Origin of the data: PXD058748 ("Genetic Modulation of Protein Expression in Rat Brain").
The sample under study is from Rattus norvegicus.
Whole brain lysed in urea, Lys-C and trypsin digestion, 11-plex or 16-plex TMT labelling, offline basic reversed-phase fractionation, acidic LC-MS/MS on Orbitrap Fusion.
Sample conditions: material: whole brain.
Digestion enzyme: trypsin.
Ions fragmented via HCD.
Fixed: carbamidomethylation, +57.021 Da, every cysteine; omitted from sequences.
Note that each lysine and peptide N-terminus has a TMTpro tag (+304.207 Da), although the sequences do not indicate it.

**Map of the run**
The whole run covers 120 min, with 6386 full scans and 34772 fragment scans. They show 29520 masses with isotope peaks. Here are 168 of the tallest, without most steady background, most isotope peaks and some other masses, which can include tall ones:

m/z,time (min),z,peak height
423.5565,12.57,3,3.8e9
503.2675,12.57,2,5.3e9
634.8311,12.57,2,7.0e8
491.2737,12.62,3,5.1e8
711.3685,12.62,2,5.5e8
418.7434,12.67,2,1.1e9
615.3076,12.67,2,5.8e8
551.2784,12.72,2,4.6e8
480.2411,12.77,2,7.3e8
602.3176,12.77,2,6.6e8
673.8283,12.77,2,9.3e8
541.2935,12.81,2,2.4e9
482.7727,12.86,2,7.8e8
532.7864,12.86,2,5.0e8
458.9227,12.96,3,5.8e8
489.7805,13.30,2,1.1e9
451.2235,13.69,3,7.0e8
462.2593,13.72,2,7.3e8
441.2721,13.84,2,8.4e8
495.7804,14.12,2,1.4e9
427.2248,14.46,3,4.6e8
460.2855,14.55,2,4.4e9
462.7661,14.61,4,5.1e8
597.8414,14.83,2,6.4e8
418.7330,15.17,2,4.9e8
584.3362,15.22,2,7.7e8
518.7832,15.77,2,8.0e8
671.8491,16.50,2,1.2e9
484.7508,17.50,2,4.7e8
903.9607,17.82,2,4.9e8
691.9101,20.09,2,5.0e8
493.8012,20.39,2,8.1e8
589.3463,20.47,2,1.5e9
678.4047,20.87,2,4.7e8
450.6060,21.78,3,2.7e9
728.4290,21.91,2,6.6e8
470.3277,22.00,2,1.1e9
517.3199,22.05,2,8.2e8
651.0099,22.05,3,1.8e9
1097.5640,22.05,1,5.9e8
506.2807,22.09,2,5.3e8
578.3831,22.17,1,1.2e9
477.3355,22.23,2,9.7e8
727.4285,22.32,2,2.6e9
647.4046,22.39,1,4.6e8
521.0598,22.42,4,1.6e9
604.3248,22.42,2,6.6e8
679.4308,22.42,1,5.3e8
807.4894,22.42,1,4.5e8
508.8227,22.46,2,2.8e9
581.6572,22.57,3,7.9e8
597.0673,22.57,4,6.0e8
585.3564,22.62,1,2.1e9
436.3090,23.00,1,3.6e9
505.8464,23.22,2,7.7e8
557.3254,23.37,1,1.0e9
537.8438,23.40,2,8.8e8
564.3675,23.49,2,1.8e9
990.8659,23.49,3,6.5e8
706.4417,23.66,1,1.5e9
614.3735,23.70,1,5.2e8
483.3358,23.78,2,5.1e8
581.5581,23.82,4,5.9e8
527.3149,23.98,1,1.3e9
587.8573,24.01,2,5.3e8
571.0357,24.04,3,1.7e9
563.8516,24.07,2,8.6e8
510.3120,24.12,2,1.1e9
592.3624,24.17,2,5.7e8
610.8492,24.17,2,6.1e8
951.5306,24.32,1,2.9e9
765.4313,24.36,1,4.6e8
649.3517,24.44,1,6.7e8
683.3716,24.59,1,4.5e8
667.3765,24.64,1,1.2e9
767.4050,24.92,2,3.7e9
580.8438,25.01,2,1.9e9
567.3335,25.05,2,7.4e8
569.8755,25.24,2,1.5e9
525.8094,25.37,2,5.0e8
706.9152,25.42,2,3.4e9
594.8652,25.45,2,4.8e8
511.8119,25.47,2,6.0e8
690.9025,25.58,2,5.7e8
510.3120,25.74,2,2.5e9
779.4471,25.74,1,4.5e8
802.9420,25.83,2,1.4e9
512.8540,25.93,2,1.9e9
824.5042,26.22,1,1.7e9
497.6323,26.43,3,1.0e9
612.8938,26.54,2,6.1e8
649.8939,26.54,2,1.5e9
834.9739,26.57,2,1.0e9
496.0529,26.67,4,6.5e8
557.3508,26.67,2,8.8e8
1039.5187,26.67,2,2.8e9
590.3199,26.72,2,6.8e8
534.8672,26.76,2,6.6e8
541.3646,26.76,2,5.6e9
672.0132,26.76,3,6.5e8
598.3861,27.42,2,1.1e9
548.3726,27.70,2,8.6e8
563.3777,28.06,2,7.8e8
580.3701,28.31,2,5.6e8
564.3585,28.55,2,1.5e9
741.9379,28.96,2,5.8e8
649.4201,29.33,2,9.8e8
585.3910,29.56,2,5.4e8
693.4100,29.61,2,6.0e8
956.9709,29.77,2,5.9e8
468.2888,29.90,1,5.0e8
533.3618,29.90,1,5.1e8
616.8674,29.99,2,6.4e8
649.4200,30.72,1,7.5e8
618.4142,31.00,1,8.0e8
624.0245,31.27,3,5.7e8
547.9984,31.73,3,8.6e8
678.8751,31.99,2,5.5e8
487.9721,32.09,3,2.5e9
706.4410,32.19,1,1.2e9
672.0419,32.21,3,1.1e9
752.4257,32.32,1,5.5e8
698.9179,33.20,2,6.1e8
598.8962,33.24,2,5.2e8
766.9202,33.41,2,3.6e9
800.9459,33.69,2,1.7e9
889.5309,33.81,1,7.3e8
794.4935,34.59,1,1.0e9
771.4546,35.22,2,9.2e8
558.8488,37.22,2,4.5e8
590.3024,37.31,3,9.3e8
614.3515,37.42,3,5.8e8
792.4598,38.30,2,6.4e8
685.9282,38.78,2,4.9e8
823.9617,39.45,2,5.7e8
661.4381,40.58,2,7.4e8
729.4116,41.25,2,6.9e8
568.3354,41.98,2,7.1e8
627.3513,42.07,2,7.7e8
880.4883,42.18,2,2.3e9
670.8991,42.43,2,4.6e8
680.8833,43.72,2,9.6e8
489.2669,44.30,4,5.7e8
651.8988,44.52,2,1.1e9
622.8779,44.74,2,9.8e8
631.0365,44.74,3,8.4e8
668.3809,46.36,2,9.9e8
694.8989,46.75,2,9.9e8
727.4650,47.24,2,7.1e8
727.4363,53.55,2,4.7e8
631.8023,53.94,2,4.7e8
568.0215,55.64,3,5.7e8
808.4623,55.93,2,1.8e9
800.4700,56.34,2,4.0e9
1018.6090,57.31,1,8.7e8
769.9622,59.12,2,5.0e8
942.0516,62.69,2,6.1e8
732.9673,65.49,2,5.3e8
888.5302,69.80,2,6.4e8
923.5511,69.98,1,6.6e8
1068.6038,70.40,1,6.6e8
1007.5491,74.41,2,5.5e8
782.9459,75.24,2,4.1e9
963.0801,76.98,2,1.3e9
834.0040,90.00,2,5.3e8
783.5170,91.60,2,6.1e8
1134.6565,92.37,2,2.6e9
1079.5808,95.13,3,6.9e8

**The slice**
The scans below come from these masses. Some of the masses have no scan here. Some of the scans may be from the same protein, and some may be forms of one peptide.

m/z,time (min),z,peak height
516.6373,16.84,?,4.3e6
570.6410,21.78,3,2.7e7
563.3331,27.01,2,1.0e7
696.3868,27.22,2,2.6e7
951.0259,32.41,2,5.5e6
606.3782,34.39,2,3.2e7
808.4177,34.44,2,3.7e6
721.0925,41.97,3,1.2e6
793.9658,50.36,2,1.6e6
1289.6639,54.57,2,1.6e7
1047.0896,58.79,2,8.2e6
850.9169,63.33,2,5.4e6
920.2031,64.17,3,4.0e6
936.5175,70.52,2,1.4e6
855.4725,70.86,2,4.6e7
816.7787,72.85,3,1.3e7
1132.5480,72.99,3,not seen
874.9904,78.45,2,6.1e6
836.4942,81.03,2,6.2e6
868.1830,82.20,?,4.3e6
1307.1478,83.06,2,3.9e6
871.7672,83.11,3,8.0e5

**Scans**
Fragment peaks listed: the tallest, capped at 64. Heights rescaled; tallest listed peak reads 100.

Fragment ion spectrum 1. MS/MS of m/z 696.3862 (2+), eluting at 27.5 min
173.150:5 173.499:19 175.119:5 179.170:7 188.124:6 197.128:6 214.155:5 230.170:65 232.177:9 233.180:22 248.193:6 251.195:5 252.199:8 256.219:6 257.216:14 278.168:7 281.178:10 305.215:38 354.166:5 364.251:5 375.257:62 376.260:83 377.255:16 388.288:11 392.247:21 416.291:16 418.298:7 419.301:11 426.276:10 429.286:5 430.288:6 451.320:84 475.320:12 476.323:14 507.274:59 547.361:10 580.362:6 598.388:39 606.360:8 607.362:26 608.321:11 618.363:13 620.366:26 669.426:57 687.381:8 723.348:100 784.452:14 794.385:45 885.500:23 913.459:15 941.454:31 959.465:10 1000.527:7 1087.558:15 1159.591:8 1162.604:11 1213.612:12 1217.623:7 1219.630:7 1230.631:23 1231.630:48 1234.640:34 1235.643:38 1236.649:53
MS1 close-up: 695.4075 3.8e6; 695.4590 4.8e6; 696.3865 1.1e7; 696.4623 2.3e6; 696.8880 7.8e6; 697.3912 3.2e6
Explained peaks:
451.320 y1 +K
598.388 y2 +F
669.426 y3 +A
784.452 y4 +D
885.500 y5 +T
1000.527 y6 +D
392.247 b1 +S
507.274 b2 +D
608.321 b3 +T
723.348 b4 +D
794.385 b5 +A
941.454 b6 +F
364.251 a1
913.459 a6
687.381 precursor-H2O 2+
305.215 whole tag
What it could be:
1. SDTDAFK: high
From: Carnitine O-palmitoyltransferase 2, mitochondrial (Cpt2, P18886)

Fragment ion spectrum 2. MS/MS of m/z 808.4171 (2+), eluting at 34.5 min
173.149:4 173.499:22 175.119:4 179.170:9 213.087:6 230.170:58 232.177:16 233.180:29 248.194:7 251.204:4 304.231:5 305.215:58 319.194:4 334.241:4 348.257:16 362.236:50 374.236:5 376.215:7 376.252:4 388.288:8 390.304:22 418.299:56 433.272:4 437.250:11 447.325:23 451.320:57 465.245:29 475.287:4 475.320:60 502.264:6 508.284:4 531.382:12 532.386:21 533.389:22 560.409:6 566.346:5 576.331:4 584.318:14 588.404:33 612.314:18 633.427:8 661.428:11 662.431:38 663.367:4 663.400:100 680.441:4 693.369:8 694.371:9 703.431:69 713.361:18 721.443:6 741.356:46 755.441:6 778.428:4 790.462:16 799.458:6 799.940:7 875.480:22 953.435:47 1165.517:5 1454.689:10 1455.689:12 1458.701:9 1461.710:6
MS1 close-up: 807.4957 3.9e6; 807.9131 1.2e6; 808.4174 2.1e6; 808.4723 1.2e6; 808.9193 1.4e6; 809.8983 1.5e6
Explained peaks:
451.320 y1 +K
566.346 y2 +D
663.400 y3 +P
778.428 y4 +D
875.480 y5 +P
465.245 b1 +C
612.314 b2 +F
741.356 b3 +E
953.435 b5 +PD
1165.517 b7 +PD
437.250 a1
584.318 a2
713.361 a3
305.215 whole tag
What it could be:
1. CFEPDPDK: high
From: mitogen-activated protein kinase kinase kinase (Map3k5, A0A8I6AEL0)

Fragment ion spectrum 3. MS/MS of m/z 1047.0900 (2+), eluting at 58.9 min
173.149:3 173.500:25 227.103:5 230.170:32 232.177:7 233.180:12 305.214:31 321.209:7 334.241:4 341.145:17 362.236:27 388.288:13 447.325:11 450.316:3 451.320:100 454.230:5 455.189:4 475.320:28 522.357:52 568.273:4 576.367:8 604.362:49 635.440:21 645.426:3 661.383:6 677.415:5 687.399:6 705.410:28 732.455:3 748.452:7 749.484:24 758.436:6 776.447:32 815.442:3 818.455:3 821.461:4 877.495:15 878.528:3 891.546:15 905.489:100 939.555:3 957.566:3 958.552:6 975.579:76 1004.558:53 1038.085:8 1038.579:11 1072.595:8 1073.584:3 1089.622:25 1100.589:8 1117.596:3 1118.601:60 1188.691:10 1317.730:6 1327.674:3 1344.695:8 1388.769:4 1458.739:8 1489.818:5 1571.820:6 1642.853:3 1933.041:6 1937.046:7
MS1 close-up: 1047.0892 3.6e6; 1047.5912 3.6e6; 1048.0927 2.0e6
Explained peaks:
451.320 y1 +K
522.357 y2 +A
635.440 y3 +L
749.484 y4 +N
878.528 y5 +E
975.579 y6 +P
1089.622 y7 +N
1188.691 y8 +V
1317.730 y9 +E
1388.769 y10 +A
1489.818 y11 +T
362.236 b1 +G
475.320 b2 +L
604.362 b3 +E
705.410 b4 +T
776.447 b5 +A
905.489 b6 +E
1004.558 b7 +V
1118.601 b8 +N
1344.695 b10 +PE
1458.739 b11 +N
1571.820 b12 +L
1642.853 b13 +A
732.455 y4-NH3
957.566 y6-H2O
958.552 y6-NH3
1072.595 y7-NH3
687.399 b4-H2O
758.436 b5-H2O
1100.589 b8-H2O
1327.674 b10-NH3
334.241 a1
447.325 a2
576.367 a3
677.415 a4
748.452 a5
877.495 a6
1038.085 precursor-H2O 2+
1038.579 precursor-NH3 2+
227.103 int. PE
341.145 int. NPE
454.230 int. PENL
455.189 int. NPEN
305.214 whole tag
What it could be:
1. GLETAEVNPENLAK: high
From: Zinc finger ZZ-type and EF-hand domain containing 1 (Zzef1, D3ZG78)

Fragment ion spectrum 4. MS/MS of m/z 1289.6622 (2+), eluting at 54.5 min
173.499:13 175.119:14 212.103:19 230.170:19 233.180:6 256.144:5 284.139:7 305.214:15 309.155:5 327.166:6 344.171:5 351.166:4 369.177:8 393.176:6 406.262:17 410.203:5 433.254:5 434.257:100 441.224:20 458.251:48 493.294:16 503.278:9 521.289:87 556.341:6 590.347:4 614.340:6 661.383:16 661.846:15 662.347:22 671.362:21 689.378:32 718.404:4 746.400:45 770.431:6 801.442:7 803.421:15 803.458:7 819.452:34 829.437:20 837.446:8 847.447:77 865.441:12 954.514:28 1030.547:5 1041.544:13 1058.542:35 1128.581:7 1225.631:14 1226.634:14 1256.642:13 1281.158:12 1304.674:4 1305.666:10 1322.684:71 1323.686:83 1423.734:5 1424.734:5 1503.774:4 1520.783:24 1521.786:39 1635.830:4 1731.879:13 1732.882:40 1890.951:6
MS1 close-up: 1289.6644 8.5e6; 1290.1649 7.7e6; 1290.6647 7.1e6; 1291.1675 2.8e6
Explained peaks:
175.119 y1 +R
458.251 y3 +PW
614.340 y5 +GV
671.362 y6 +G
770.431 y7 +V
954.514 y9 +PS
1041.544 y10 +S
1128.581 y11 +S
1225.631 y12 +P
1322.684 y13 +P
661.846 y13 2+
1423.734 y14 +T
1520.783 y15 +P
1731.879 y17 +PN
434.257 b1 +E
521.289 b2 +S
689.378 b4 +PA
746.400 b5 +G
847.447 b6 +T
1058.542 b8 +PN
1256.642 b10 +PT
344.171 y2-NH3
441.224 y3-NH3
1304.674 y13-H2O
1305.666 y13-NH3
503.278 b2-H2O
829.437 b6-H2O
1890.951 b17-NH3
406.262 a1
493.294 a2
590.347 a3
661.383 a4
718.404 a5
819.452 a6
1030.547 a8
1281.158 precursor-NH3 2+
212.103 int. PN
256.144 int. PW-CO
284.139 int. PW
309.155 int. PNP
327.166 int. PAGT
369.177 int. PPSS
410.203 int. TPNP
305.214 whole tag
662.347 y13 2+ 13C
1226.634 y12 13C
1323.686 y13 13C
1424.734 y14 13C
1521.786 y15 13C
What it could be:
1. ESPAGTPNPTPPSSPSVGGVPWR: high
From: Serine/threonine-protein kinase BRSK2 (Brsk2, D3ZML2)

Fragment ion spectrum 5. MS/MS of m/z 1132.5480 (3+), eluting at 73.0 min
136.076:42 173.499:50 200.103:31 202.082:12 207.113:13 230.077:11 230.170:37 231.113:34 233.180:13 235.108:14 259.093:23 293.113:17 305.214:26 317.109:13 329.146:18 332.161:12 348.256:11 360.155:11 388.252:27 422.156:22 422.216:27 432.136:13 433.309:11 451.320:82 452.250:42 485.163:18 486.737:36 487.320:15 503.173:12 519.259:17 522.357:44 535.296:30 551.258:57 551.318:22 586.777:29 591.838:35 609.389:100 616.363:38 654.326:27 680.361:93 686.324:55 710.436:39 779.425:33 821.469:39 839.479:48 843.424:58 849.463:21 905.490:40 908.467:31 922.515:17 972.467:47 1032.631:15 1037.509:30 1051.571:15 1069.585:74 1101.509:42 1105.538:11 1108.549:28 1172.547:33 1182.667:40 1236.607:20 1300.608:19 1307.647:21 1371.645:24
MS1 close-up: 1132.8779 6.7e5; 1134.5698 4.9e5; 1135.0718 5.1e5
Explained peaks:
451.320 y1 +K
522.357 y2 +A
609.389 y3 +S
710.436 y4 +T
839.479 y5 +E
452.250 b1 +M[+15.9949]
551.318 b2 +V
680.361 b3 +E
843.424 b4 +Y
972.467 b5 +E
1101.509 b6 +E
1172.547 b7 +A
1300.608 b8 +Q
1371.645 b9 +A
433.309 y1-H2O
821.469 y5-H2O
922.515 y6-CH4SO
1069.585 y7-CH4SO
1182.667 y8-CH4SO
487.320 b2-CH4SO
616.363 b3-CH4SO
779.425 b4-CH4SO
908.467 b5-CH4SO
1037.509 b6-CH4SO
1108.549 b7-CH4SO
1236.607 b8-CH4SO
1307.647 b9-CH4SO
317.109 int. DNS
329.146 int. EAQ
422.156 int. EYE
432.136 int. DDNS
136.076 immonium Y
305.214 whole tag
What it could be:
1. M[+15.9949]VEYEEAQAYADDNSLLFM[+15.9949]ETSAK: high
From: small monomeric GTPase (Rab5b, F7F3T1)

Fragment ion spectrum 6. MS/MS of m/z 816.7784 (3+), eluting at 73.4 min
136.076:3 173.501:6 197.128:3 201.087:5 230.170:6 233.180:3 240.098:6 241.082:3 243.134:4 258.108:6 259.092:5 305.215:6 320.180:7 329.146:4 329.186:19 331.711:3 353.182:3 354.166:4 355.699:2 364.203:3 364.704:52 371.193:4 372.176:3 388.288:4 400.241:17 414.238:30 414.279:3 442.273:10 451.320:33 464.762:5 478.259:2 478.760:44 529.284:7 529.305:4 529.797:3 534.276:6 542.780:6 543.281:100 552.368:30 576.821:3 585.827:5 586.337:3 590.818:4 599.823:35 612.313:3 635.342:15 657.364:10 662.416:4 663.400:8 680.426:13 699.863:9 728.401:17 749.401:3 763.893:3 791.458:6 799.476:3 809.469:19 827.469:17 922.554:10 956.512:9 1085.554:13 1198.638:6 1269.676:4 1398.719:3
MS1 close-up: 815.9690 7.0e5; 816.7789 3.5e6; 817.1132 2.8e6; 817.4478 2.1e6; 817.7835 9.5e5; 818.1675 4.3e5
Explained peaks:
451.320 y1 +K
552.368 y2 +T
680.426 y3 +Q
809.469 y4 +E
922.554 y5 +L
442.273 b1 +H
529.305 b2 +S
657.364 b3 +Q
329.186 b3 2+
728.401 b4 +A
364.704 b4 2+
827.469 b5 +V
414.238 b5 2+
956.512 b6 +E
478.760 b6 2+
1085.554 b7 +E
543.281 b7 2+
1198.638 b8 +L
599.823 b8 2+
1269.676 b9 +A
635.342 b9 2+
1398.719 b10 +E
699.863 b10 2+
763.893 b11 2+ +Q
662.416 y3-H2O
663.400 y3-NH3
331.711 y3-H2O 2+
791.458 y4-H2O
320.180 b3-H2O 2+
355.699 b4-H2O 2+
534.276 b7-H2O 2+
590.818 b8-H2O 2+
414.279 a1
799.476 a5
201.087 int. AE
240.098 int. EQ-H2O
241.082 int. EE-H2O
243.134 int. EL
258.108 int. EQ
259.092 int. EE
329.146 int. AEQ
353.182 int. EQL-H2O
354.166 int. EEL-H2O
371.193 int. EQL
372.176 int. EEL
305.215 whole tag
What it could be:
1. HSQAVEELAEQLEQTK: high
From: Myosin-9 (Myh9, Q62812)

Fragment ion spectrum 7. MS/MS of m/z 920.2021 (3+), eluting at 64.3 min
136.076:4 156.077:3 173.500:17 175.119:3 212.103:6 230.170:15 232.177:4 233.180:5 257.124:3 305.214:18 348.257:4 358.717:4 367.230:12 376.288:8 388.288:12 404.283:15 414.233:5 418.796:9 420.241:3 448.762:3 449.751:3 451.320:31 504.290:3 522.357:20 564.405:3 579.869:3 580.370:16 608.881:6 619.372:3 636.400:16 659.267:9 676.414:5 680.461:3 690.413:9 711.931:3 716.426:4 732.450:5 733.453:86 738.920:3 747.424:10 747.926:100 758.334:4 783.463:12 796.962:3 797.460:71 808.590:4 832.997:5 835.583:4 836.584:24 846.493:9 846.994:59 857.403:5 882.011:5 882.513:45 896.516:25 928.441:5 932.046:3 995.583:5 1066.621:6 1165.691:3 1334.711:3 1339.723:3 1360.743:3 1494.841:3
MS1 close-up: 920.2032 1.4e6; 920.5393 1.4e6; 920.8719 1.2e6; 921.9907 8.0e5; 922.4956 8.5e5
Explained peaks:
451.320 y1 +K
522.357 y2 +A
636.400 y3 +N
733.453 y4 +P
367.230 y4 2+
896.516 y5 +Y
448.762 y5 2+
995.583 y6 +V
1066.621 y7 +A
1165.691 y8 +V
404.283 b1 +V
836.584 b2 +K
418.796 b2 2+
580.370 b5 2+ +PPE
608.881 b6 2+ +G
690.413 b7 2+ +Y
1494.841 b8 +D
747.926 b8 2+
797.460 b9 2+ +V
846.994 b10 2+ +V
882.513 b11 2+ +A
932.046 b12 2+ +V
619.372 y3-NH3
716.426 y4-NH3
358.717 y4-NH3 2+
738.920 b8-H2O 2+
376.288 a1
808.590 a2
212.103 int. PN
659.267 int. PPEGYD
136.076 immonium Y
305.214 whole tag
What it could be:
1. VKPPEGYDVVAVYPNAK: high
From: PDZ and LIM domain protein 4 (Pdlim4, P36202)

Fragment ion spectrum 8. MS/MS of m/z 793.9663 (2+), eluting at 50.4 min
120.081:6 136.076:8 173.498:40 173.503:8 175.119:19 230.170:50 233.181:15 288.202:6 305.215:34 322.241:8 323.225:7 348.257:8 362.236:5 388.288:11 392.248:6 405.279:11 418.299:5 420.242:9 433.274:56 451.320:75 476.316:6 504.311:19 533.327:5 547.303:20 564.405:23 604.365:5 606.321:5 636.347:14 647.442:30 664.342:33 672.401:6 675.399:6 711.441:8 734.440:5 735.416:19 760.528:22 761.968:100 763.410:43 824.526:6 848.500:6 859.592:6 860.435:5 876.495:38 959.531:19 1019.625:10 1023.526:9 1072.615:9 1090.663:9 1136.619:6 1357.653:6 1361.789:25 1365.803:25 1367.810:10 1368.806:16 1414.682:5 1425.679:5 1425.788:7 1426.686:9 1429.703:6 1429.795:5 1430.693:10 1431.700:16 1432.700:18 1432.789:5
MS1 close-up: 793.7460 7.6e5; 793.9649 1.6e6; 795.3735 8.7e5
Explained peaks:
451.320 y1 +K
564.405 y2 +I
711.441 y3 +M[+15.9949]
824.526 y4 +L
433.274 b1 +Q
504.311 b2 +A
664.342 b3 +C
763.410 b4 +V
876.495 b5 +L
1023.526 b6 +M[+15.9949]
1136.619 b7 +I
647.442 y3-CH4SO
760.528 y4-CH4SO
859.592 y5-CH4SO
1019.625 y6-CH4SO
1090.663 y7-CH4SO
959.531 b6-CH4SO
1072.615 b7-CH4SO
405.279 a1
476.316 a2
636.347 a3
735.416 a4
848.500 a5
761.968 precursor-CH4SO 2+
305.215 whole tag
What it could be:
1. QACVLM[+15.9949]IK: high
From: Myosin-9 (Myh9, Q62812)

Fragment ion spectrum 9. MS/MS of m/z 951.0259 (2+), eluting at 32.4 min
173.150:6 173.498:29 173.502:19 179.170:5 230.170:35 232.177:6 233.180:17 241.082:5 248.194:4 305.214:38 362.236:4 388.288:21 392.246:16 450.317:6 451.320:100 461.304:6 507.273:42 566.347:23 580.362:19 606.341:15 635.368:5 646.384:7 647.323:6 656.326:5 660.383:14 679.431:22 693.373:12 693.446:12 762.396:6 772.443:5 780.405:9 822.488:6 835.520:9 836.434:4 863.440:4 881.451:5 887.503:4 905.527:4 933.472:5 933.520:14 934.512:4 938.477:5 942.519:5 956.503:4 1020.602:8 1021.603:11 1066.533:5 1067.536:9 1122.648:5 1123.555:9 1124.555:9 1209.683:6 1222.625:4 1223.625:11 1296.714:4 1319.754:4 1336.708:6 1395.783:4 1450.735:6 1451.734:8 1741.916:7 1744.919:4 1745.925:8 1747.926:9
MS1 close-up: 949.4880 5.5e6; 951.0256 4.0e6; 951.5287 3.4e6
Explained peaks:
451.320 y1 +K
566.347 y2 +D
679.431 y3 +I
835.520 y5 +GV
1020.602 y7 +GQ
392.246 b1 +S
507.273 b2 +D
606.341 b3 +V
693.373 b4 +S
780.405 b5 +S
881.451 b6 +T
938.477 b7 +G
1066.533 b8 +Q
1123.555 b9 +G
1222.625 b10 +V
1450.735 b12 +ID
762.396 b5-H2O
863.440 b6-H2O
942.519 precursor-NH3 2+
305.214 whole tag
1124.555 b9 13C
1451.734 b12 13C
What it could be:
1. SDVSSTGQGVIDK: high
From: Nuclear receptor coactivator 2 (Ncoa2, Q9WUI9)

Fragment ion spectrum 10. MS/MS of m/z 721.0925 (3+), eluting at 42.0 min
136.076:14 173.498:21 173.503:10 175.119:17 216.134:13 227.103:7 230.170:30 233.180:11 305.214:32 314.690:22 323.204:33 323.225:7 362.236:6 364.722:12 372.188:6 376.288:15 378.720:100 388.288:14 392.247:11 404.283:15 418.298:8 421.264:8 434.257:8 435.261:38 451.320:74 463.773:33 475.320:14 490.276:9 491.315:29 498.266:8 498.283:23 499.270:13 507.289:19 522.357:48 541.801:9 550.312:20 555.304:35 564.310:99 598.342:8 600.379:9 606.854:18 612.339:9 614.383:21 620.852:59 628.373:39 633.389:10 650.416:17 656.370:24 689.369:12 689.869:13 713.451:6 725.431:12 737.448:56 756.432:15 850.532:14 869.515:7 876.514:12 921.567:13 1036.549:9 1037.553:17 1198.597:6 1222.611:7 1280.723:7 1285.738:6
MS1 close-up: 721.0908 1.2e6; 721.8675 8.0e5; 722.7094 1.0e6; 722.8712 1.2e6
Explained peaks:
451.320 y1 +K
522.357 y2 +A
650.416 y3 +Q
737.448 y4 +S
850.532 y5 +I
921.567 y6 +A
392.247 b1 +S
491.315 b2 +V
628.373 b3 +H
314.690 b3 2+
756.432 b4 +Q
378.720 b4 2+
869.515 b5 +L
435.261 b5 2+
463.773 b6 2+ +G
507.289 b7 2+ +S
564.310 b8 2+ +N
620.852 b9 2+ +L
656.370 b10 2+ +A
633.389 y3-NH3
876.514 y14-H2O 2+
498.283 b7-H2O 2+
555.304 b8-H2O 2+
612.339 b9-NH3 2+
600.379 a3
372.188 int. LGSN
305.214 whole tag
What it could be:
1. SVHQLGSNLAISQAK: high
From: Zinc finger ZZ-type and EF-hand domain containing 1 (Zzef1, D3ZG78)

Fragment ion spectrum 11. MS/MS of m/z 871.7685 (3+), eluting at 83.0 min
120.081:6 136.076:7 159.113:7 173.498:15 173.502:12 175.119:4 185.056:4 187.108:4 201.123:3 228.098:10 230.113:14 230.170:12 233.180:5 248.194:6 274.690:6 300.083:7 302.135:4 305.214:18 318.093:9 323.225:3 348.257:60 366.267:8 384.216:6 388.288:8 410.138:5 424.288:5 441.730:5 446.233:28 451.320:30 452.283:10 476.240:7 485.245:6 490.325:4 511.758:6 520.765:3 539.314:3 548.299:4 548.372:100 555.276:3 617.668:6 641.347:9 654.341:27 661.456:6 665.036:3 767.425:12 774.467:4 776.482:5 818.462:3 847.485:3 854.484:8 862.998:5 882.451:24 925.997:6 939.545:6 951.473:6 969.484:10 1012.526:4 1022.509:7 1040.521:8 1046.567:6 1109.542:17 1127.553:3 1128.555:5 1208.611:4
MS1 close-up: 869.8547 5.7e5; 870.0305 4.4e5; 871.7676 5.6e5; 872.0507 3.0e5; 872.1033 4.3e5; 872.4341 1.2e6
Explained peaks:
451.320 y1 +K
548.372 y2 +P
274.690 y2 2+
661.456 y3 +L
776.482 y4 +D
939.545 y5 +Y
452.283 b1 +F
539.314 b2 +S
654.341 b3 +D
767.425 b4 +L
882.451 b5 +D
969.484 b6 +S
1040.521 b7 +A
1127.553 b8 +S
951.473 b6-H2O
1022.509 b7-H2O
1109.542 b8-H2O
1208.611 b9-H2O
424.288 a1
1012.526 a7
159.113 int. SV-CO
187.108 int. SV
300.083 int. DSD-H2O
302.135 int. SVD
318.093 int. DSD
410.138 int. DMY
120.081 immonium F
136.076 immonium Y
305.214 whole tag
What it could be:
1. FSDLDSASVDSDMYDLPK: high
From: Emerin (Emd, Q63190)

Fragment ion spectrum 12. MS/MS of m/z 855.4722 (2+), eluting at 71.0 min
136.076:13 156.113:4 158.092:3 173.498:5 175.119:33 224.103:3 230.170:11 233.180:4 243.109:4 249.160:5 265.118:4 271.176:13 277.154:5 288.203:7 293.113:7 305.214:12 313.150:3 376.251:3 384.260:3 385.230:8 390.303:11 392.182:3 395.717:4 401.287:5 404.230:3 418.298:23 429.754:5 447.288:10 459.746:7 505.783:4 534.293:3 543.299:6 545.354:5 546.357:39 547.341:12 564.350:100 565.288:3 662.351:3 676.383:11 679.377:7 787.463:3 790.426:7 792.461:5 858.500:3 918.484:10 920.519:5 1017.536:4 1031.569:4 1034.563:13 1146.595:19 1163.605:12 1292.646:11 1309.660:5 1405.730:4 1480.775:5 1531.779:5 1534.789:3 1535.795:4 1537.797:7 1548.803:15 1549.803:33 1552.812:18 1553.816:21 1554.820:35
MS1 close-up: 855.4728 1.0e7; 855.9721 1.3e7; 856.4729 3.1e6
Explained peaks:
175.119 y1 +R
288.203 y2 +L
401.287 y3 +L
564.350 y4 +Y
920.519 y7 +NLE
790.426 b5
1017.536 b7 +NL
1146.595 b8 +E
1309.660 b9 +Y
1535.795 b11 +LL
158.092 y1-NH3
271.176 y2-NH3
384.260 y3-NH3
565.288 b8-NH3 2+
1292.646 b9-NH3
1405.730 b10-NH3
136.076 immonium Y
305.214 whole tag
What it could be:
1. GFSGHNLEYLLR: low
From: Glutathione-specific gamma-glutamylcyclotransferase 1 (Chac1, B3STU3), if the peptide is right

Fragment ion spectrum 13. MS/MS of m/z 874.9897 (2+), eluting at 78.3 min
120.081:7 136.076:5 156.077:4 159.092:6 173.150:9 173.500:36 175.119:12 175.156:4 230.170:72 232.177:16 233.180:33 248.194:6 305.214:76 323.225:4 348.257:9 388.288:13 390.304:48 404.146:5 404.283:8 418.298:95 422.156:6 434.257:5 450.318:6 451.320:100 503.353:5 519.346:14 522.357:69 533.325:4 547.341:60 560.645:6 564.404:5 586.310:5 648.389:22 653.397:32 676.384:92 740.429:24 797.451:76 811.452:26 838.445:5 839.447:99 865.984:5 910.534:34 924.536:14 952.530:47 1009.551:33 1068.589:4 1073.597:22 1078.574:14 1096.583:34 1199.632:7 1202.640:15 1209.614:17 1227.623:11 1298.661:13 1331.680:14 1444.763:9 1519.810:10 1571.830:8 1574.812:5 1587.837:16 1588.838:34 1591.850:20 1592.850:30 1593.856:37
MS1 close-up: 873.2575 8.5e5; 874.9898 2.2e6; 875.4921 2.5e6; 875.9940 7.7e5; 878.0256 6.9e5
Explained peaks:
451.320 y1 +K
522.357 y2 +A
653.397 y3 +M
740.429 y4 +S
797.451 y5 +G
910.534 y6 +L
1073.597 y7 +Y
1202.640 y8 +E
1331.680 y9 +E
418.298 b1 +L
547.341 b2 +E
676.384 b3 +E
839.447 b4 +Y
952.530 b5 +L
1009.551 b6 +G
1096.583 b7 +S
1227.623 b8 +M
1298.661 b9 +A
1078.574 b7-H2O
1209.614 b8-H2O
390.304 a1
519.346 a2
648.389 a3
811.452 a4
924.536 a5
1068.589 a7
1199.632 a8
865.984 precursor-H2O 2+
404.146 int. EEY-H2O
422.156 int. EEY
136.076 immonium Y
305.214 whole tag
What it could be:
1. LEEYLGSMAK: high
From: Exocyst complex component 7 (Exoc7, O54922)

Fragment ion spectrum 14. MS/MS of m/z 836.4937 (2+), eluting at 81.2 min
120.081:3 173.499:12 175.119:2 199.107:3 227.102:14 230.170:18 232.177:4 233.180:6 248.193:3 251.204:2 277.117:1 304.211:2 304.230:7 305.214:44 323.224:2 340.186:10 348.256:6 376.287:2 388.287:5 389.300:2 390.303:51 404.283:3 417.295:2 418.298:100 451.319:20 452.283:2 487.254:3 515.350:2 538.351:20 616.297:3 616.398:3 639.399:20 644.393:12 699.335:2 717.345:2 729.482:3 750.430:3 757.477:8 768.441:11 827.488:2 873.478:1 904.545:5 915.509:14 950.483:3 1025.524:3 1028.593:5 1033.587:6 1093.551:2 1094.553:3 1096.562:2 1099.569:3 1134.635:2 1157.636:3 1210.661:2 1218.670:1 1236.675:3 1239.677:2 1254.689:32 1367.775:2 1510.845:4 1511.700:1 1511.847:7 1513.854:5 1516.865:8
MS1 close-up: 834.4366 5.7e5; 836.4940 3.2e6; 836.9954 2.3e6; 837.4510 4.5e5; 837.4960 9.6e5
Explained peaks:
451.319 y1 +K
538.351 y2 +S
639.399 y3 +T
768.441 y4 +E
915.509 y5 +F
1028.593 y6 +L
1157.636 y7 +E
1254.689 y8 +P
418.298 b1 +L
515.350 b2 +P
644.393 b3 +E
757.477 b4 +L
904.545 b5 +F
1033.587 b6 +E
1134.635 b7 +T
750.430 y4-H2O
1236.675 y8-H2O
390.303 a1
616.398 a3
729.482 a4
827.488 precursor-H2O 2+
199.107 int. PE-CO
227.102 int. PE
277.117 int. FE
340.186 int. PEL
487.254 int. PELF
616.297 int. PELFE
717.345 int. PELFET
120.081 immonium F
305.214 whole tag
What it could be:
1. LPELFETSK: high
From: Immunoglobulin-binding protein 1 (Igbp1, O08836)

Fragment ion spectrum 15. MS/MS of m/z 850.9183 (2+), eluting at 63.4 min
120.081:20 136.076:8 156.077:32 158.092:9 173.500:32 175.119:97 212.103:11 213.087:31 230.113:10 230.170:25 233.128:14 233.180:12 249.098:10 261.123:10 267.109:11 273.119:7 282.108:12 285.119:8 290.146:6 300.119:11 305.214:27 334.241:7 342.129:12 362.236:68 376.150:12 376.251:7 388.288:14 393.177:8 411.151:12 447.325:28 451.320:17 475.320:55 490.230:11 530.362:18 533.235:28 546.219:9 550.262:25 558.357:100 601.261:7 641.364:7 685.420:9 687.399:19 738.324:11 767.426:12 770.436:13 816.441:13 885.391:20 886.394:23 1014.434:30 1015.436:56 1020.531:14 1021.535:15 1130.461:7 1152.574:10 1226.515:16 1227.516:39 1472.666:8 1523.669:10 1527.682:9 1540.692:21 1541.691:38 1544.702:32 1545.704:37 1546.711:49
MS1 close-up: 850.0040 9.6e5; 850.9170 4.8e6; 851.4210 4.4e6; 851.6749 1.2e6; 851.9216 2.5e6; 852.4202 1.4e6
Explained peaks:
175.119 y1 +R
290.146 y2 +D
550.262 y4 +PY
738.324 y6 +GM
885.391 y7 +F
1014.434 y8 +E
1226.515 y10 +PD
362.236 b1 +G
475.320 b2 +L
687.399 b4 +PD
816.441 b5 +E
1020.531 b7 +FG
158.092 y1-NH3
273.119 y2-NH3
533.235 y4-NH3
334.241 a1
447.325 a2
342.129 int. PDE
376.150 int. PYD
546.219 int. PDEFG
120.081 immonium F
136.076 immonium Y
305.214 whole tag
1021.535 b7 13C
What it could be:
1. GLPDEFGMPYDR: high
From: Shisa family member 6 (Shisa6, A0A8I6AEE6)

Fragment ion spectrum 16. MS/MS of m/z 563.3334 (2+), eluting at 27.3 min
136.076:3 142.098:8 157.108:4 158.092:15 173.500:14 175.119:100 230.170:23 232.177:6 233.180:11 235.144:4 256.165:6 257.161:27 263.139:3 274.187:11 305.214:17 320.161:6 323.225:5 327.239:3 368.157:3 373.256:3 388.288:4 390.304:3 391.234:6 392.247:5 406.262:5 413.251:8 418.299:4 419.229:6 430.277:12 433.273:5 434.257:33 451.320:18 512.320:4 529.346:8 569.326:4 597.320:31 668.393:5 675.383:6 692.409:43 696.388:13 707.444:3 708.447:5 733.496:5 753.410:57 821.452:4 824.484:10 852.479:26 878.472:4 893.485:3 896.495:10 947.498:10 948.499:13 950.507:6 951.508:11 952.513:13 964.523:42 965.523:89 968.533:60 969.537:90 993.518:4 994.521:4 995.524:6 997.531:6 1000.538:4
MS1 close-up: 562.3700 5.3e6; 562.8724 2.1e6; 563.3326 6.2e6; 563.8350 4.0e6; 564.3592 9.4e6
Explained peaks:
175.119 y1 +R
274.187 y2 +V
373.256 y3 +V
430.277 y4 +G
529.346 y5 +V
692.409 y6 +Y
434.257 b1 +E
597.320 b2 +Y
696.388 b3 +V
753.410 b4 +G
852.479 b5 +V
157.108 y1-H2O
158.092 y1-NH3
257.161 y2-NH3
413.251 y4-NH3
512.320 y5-NH3
675.383 y6-NH3
406.262 a1
569.326 a2
668.393 a3
824.484 a5
235.144 int. YV-CO
256.165 int. VGV
263.139 int. YV
320.161 int. YVG
419.229 int. YVGV
136.076 immonium Y
305.214 whole tag
What it could be:
1. EYVGVVR: high
From: H/ACA ribonucleoprotein complex subunit DKC1 (Dkc1, P40615)

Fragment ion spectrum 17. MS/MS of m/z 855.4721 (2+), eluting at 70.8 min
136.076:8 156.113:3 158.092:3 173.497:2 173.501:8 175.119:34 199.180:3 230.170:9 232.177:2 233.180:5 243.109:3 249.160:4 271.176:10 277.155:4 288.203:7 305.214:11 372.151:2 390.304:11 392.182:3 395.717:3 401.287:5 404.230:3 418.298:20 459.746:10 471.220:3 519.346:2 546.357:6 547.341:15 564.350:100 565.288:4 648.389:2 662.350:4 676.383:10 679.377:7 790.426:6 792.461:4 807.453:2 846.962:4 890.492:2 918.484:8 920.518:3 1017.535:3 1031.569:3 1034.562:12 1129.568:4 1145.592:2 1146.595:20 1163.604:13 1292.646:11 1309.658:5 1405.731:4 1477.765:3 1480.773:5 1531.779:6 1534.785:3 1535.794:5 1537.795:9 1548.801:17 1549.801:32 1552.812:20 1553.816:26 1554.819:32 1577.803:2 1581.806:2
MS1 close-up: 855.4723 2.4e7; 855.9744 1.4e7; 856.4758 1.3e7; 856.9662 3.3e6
Explained peaks:
175.119 y1 +R
288.203 y2 +L
401.287 y3 +L
564.350 y4 +Y
920.518 y7 +NLE
790.426 b5
1017.535 b7 +NL
1146.595 b8 +E
1309.658 b9 +Y
1535.794 b11 +LL
158.092 y1-NH3
271.176 y2-NH3
1129.568 b8-NH3
565.288 b8-NH3 2+
1292.646 b9-NH3
1405.731 b10-NH3
846.962 precursor-NH3 2+
136.076 immonium Y
305.214 whole tag
What it could be:
1. GFSGHNLEYLLR: low
From: Glutathione-specific gamma-glutamylcyclotransferase 1 (Chac1, B3STU3), if the peptide is right

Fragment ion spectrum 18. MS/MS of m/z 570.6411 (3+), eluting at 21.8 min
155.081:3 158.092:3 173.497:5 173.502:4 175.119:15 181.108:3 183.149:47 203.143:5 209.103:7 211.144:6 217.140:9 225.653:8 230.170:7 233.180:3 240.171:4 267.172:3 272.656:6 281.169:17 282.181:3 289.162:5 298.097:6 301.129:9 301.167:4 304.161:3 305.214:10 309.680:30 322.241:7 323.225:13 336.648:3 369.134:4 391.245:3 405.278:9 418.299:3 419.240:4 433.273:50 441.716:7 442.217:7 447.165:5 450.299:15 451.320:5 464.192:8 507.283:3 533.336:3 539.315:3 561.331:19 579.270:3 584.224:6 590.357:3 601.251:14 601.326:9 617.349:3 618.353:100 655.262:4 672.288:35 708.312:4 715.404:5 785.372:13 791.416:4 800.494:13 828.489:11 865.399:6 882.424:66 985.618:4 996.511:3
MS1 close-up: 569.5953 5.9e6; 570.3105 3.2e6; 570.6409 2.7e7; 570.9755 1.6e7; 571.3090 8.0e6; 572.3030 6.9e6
Explained peaks:
175.119 y1 +R
304.161 y2 +E
464.192 y3 +C
601.251 y4 +H
301.129 y4 2+
672.288 y5 +A
336.648 y5 2+
785.372 y6 +I
882.424 y7 +P
441.716 y7 2+
433.273 b1 +Q
561.331 b2 +Q
618.353 b3 +G
715.404 b4 +P
828.489 b5 +I
158.092 y1-NH3
447.165 y3-NH3
584.224 y4-NH3
655.262 y5-NH3
865.399 y7-NH3
601.326 b3-NH3
405.278 a1
533.336 a2
590.357 a3
800.494 a5
155.081 int. GP
181.108 int. AH-CO
183.149 int. PI-CO
209.103 int. AH
211.144 int. PI
282.181 int. PIA
298.097 int. HC
369.134 int. AHC
419.240 int. PIAH
579.270 int. PIAHC
708.312 int. PIAHCE
305.214 whole tag
442.217 y7 2+ 13C
What it could be:
1. QQGPIPIAHCER: high
From: Shisa family member 6 (Shisa6, A0A8I6AEE6)

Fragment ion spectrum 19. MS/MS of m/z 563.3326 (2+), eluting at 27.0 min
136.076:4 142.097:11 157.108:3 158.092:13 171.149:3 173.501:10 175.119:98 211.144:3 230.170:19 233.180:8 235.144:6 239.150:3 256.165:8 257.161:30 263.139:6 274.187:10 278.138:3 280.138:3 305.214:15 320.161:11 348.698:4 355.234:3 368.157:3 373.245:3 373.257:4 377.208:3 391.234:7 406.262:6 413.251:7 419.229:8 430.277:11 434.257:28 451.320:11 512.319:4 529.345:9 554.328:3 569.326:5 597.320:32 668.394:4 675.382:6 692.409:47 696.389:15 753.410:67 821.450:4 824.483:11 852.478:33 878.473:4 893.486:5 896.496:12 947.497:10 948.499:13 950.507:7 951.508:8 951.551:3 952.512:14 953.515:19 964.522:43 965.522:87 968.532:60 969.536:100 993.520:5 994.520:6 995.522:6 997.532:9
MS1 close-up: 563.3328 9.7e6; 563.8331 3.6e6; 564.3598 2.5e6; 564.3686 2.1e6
Same precursor as scan 16 and at about the same time. Shared peaks include scan 16's b4, b5, y1, y2, y3, y4, y5 and y6.
Explained peaks:
175.119 y1 +R
274.187 y2 +V
373.257 y3 +V
430.277 y4 +G
529.345 y5 +V
692.409 y6 +Y
434.257 b1 +E
597.320 b2 +Y
696.389 b3 +V
753.410 b4 +G
852.478 b5 +V
951.551 b6 +V
157.108 y1-H2O
158.092 y1-NH3
257.161 y2-NH3
413.251 y4-NH3
512.319 y5-NH3
675.382 y6-NH3
406.262 a1
569.326 a2
668.394 a3
824.483 a5
554.328 precursor-H2O 2+
235.144 int. YV-CO
256.165 int. VGV
263.139 int. YV
320.161 int. YVG
355.234 int. VGVV
419.229 int. YVGV
136.076 immonium Y
305.214 whole tag
What it could be:
1. EYVGVVR: high
From: H/ACA ribonucleoprotein complex subunit DKC1 (Dkc1, P40615)

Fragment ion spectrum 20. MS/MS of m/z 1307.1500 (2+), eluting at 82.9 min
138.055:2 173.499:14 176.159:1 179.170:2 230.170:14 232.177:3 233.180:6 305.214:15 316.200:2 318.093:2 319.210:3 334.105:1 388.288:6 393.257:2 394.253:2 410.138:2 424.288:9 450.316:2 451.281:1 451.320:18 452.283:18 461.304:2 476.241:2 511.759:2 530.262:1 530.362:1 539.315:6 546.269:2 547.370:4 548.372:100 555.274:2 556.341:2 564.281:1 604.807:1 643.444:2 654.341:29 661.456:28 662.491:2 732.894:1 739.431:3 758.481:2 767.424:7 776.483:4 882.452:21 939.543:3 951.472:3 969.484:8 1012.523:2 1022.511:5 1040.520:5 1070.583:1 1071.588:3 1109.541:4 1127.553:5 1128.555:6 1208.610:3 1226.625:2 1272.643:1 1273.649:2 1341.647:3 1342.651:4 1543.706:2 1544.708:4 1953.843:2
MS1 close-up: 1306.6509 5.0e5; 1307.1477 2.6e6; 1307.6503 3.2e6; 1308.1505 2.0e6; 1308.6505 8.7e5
Same neutral mass as scan 11, at another charge and at about the same time. Recurring here: that scan's b6, b7, b8, y1, y2, y3, y4 and y5.
Explained peaks:
451.320 y1 +K
548.372 y2 +P
661.456 y3 +L
776.483 y4 +D
939.543 y5 +Y
1070.583 y6 +M
1272.643 y8 +SD
452.283 b1 +F
539.315 b2 +S
654.341 b3 +D
767.424 b4 +L
882.452 b5 +D
969.484 b6 +S
1040.520 b7 +A
1127.553 b8 +S
1226.625 b9 +V
1341.647 b10 +D
1543.706 b12 +SD
530.362 y2-H2O
643.444 y3-H2O
951.472 b6-H2O
1022.511 b7-H2O
1109.541 b8-H2O
1208.610 b9-H2O
424.288 a1
739.431 a4
1012.523 a7
318.093 int. DSD
334.105 int. SDM
410.138 int. DMY
305.214 whole tag
1128.555 b8 13C
1273.649 y8 13C
1342.651 b10 13C
What it could be:
1. FSDLDSASVDSDMYDLPK: high
From: Emerin (Emd, Q63190)

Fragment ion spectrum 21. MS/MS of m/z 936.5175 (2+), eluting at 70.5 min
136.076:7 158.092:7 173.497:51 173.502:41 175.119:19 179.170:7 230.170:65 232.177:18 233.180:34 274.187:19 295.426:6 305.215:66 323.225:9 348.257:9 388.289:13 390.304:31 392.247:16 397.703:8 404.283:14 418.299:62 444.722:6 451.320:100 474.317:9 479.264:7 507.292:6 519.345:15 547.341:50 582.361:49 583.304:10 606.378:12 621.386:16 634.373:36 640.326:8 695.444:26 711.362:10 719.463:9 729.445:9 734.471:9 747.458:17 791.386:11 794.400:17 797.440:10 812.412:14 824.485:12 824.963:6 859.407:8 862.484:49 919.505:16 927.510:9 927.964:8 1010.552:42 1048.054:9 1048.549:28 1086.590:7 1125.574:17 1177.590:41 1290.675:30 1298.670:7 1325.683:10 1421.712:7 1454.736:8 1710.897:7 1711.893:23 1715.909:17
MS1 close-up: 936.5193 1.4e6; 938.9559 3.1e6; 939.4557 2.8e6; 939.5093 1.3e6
Explained peaks:
451.320 y1 +K
582.361 y2 +M
695.444 y3 +L
824.485 y4 +E
1010.552 y6 +GE
1125.574 y7 +D
1325.683 y9 +SL
1454.736 y10 +E
418.299 b1 +L
547.341 b2 +E
634.373 b3 +S
747.458 b4 +L
862.484 b5 +D
919.505 b6 +G
1048.549 b7 +E
1177.590 b8 +E
1290.675 b9 +L
1421.712 b10 +M
729.445 b4-H2O
390.304 a1
519.345 a2
606.378 a3
719.463 a4
927.510 precursor-H2O 2+
305.215 whole tag
What it could be:
1. LESLDGEELMK: high
From: RCG57700, isoform CRA_a (Armh3, A6JHK3)

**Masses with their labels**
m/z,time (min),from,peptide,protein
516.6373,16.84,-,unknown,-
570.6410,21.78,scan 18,QQGPIPIAHCER,Shisa6
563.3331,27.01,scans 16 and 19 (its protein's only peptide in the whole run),EYVGVVR,Dkc1 (rests on one peptide)
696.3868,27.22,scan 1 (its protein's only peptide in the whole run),SDTDAFK,Cpt2 (rests on one peptide)
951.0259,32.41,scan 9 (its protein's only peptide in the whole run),SDVSSTGQGVIDK,Ncoa2 (rests on one peptide)
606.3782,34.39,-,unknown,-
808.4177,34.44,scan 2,CFEPDPDK,Map3k5
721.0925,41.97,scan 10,SVHQLGSNLAISQAK,Zzef1
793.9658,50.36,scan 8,QACVLM[+15.9949]IK,Myh9
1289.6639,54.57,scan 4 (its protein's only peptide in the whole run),ESPAGTPNPTPPSSPSVGGVPWR,Brsk2 (rests on one peptide)
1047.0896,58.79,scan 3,GLETAEVNPENLAK,Zzef1
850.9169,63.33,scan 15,GLPDEFGMPYDR,Shisa6
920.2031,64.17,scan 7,VKPPEGYDVVAVYPNAK,Pdlim4
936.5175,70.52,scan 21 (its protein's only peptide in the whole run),LESLDGEELMK,Armh3 (rests on one peptide)
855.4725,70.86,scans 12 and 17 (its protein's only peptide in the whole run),GFSGHNLEYLLR (only a guess),"Chac1, if the peptide is right (rests on one peptide)"
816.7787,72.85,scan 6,HSQAVEELAEQLEQTK,Myh9
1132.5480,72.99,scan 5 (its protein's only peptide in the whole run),M[+15.9949]VEYEEAQAYADDNSLLFM[+15.9949]ETSAK,Rab5b (rests on one peptide)
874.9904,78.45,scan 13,LEEYLGSMAK,Exoc7
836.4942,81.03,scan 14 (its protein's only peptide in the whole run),LPELFETSK,Igbp1 (rests on one peptide)
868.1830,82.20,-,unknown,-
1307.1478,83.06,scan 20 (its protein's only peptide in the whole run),FSDLDSASVDSDMYDLPK,Emd (rests on one peptide)
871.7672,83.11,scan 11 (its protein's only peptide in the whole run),FSDLDSASVDSDMYDLPK,Emd (rests on one peptide)

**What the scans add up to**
- Scans 3 and 10: 2 peptides of Zinc finger ZZ-type and EF-hand domain containing 1 (Zzef1, D3ZG78). These scans cover residues 1226-1240 and 1405-1418 of its 2965 residues.
- Scans 6 and 8: 2 peptides of Myosin-9 (Myh9, Q62812). These scans cover residues 738-745 and 1194-1209 of its 1961 residues.
- Scans 15 and 18: 2 peptides of Shisa family member 6 (Shisa6, A0A8I6AEE6). These scans cover residues 223-234 and 430-441 of its 553 residues.